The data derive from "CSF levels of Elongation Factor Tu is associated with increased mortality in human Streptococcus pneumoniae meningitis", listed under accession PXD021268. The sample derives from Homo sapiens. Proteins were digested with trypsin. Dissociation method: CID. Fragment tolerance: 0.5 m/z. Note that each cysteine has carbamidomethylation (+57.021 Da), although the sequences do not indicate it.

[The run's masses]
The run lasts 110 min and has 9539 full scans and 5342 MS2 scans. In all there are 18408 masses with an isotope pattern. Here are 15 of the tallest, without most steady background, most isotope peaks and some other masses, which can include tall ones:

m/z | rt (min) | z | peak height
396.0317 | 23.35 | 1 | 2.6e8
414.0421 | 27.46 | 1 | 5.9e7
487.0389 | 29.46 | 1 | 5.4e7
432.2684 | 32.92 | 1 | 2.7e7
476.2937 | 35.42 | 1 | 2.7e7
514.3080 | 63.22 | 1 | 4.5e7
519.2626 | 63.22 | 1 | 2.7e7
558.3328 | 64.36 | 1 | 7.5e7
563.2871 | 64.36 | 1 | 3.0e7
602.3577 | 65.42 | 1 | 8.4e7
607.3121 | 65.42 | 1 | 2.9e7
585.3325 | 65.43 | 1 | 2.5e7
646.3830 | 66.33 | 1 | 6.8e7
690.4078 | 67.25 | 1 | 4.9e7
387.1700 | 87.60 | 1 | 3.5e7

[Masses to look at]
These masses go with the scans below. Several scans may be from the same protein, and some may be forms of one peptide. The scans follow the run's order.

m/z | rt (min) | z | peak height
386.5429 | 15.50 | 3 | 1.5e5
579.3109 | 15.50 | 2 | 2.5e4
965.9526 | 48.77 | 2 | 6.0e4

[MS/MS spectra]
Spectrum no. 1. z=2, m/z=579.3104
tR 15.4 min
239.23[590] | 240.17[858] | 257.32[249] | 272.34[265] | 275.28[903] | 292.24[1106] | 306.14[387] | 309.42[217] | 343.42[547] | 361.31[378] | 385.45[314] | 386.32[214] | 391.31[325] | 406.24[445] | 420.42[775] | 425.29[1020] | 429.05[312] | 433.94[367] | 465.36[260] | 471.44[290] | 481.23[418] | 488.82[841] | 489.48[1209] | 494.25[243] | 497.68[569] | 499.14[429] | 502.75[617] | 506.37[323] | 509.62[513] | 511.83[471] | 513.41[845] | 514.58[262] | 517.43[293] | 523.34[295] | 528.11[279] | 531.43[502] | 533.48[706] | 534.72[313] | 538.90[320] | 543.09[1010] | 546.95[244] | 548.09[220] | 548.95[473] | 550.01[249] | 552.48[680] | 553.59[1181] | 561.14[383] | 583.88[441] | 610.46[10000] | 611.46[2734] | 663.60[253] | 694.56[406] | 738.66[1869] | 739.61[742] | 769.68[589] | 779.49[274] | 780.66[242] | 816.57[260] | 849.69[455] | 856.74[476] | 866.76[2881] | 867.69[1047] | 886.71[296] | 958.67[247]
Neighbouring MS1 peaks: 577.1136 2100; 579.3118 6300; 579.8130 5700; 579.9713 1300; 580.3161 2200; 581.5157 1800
Putative peptide: YQQKPGLAPR (prob. 0.99)
Assignments:
y2	272.34
b2-NH3	275.28
b2	292.24
y3	343.42
b3	420.42
y5	513.41
y5 isotope	514.58
b4-NH3	531.43
y6	610.46
y6 isotope	611.46
y7	738.66
y7 isotope	739.61
y8-NH3	849.69
y8	866.76
y8 isotope	867.69
b8	886.71

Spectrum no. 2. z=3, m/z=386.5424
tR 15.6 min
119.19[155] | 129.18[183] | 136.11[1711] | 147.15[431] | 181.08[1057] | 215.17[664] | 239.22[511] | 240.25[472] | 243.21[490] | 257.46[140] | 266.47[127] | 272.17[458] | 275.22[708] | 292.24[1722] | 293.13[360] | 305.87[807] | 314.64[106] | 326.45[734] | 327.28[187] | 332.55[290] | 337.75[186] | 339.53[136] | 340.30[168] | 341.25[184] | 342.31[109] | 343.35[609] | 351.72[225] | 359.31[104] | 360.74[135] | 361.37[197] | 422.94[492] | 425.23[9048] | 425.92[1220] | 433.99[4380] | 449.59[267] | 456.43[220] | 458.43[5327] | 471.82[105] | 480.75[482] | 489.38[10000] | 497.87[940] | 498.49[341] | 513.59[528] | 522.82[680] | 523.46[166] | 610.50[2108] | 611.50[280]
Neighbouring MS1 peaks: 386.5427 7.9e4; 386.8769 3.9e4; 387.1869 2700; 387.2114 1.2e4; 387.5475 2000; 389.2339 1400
The same neutral mass as scan 1, in a different charge state and at about the same time. Shared peaks include scan 1's b2, y3 and y6.
Putative peptide: YQQKPGLAPR (prob. 0.99)
Assignments:
immonium Y	136.11
b2	292.24
y6++	305.87
y3	343.35
b6++	351.72
y8++	433.99
y4	456.43
y9++	497.87
y6	610.50
y6 isotope	611.50

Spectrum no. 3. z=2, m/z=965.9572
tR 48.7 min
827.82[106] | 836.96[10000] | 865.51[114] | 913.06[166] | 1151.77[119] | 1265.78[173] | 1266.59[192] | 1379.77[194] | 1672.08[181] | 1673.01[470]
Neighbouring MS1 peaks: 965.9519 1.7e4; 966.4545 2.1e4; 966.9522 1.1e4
Putative peptide: FYVCPAVLGSQRFSSGR (prob. 0.60) / something else (prob. 0.40)
Assignments:
b7 or y7	836.96

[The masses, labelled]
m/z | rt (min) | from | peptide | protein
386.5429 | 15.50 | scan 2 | YQQKPGLAPR | IGKV3D-20
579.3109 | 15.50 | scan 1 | YQQKPGLAPR | IGKV3D-20
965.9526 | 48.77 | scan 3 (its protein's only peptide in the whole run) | FYVCPAVLGSQRFSSGR (uncertain) | TRIM60, if the peptide is right (rests on one peptide)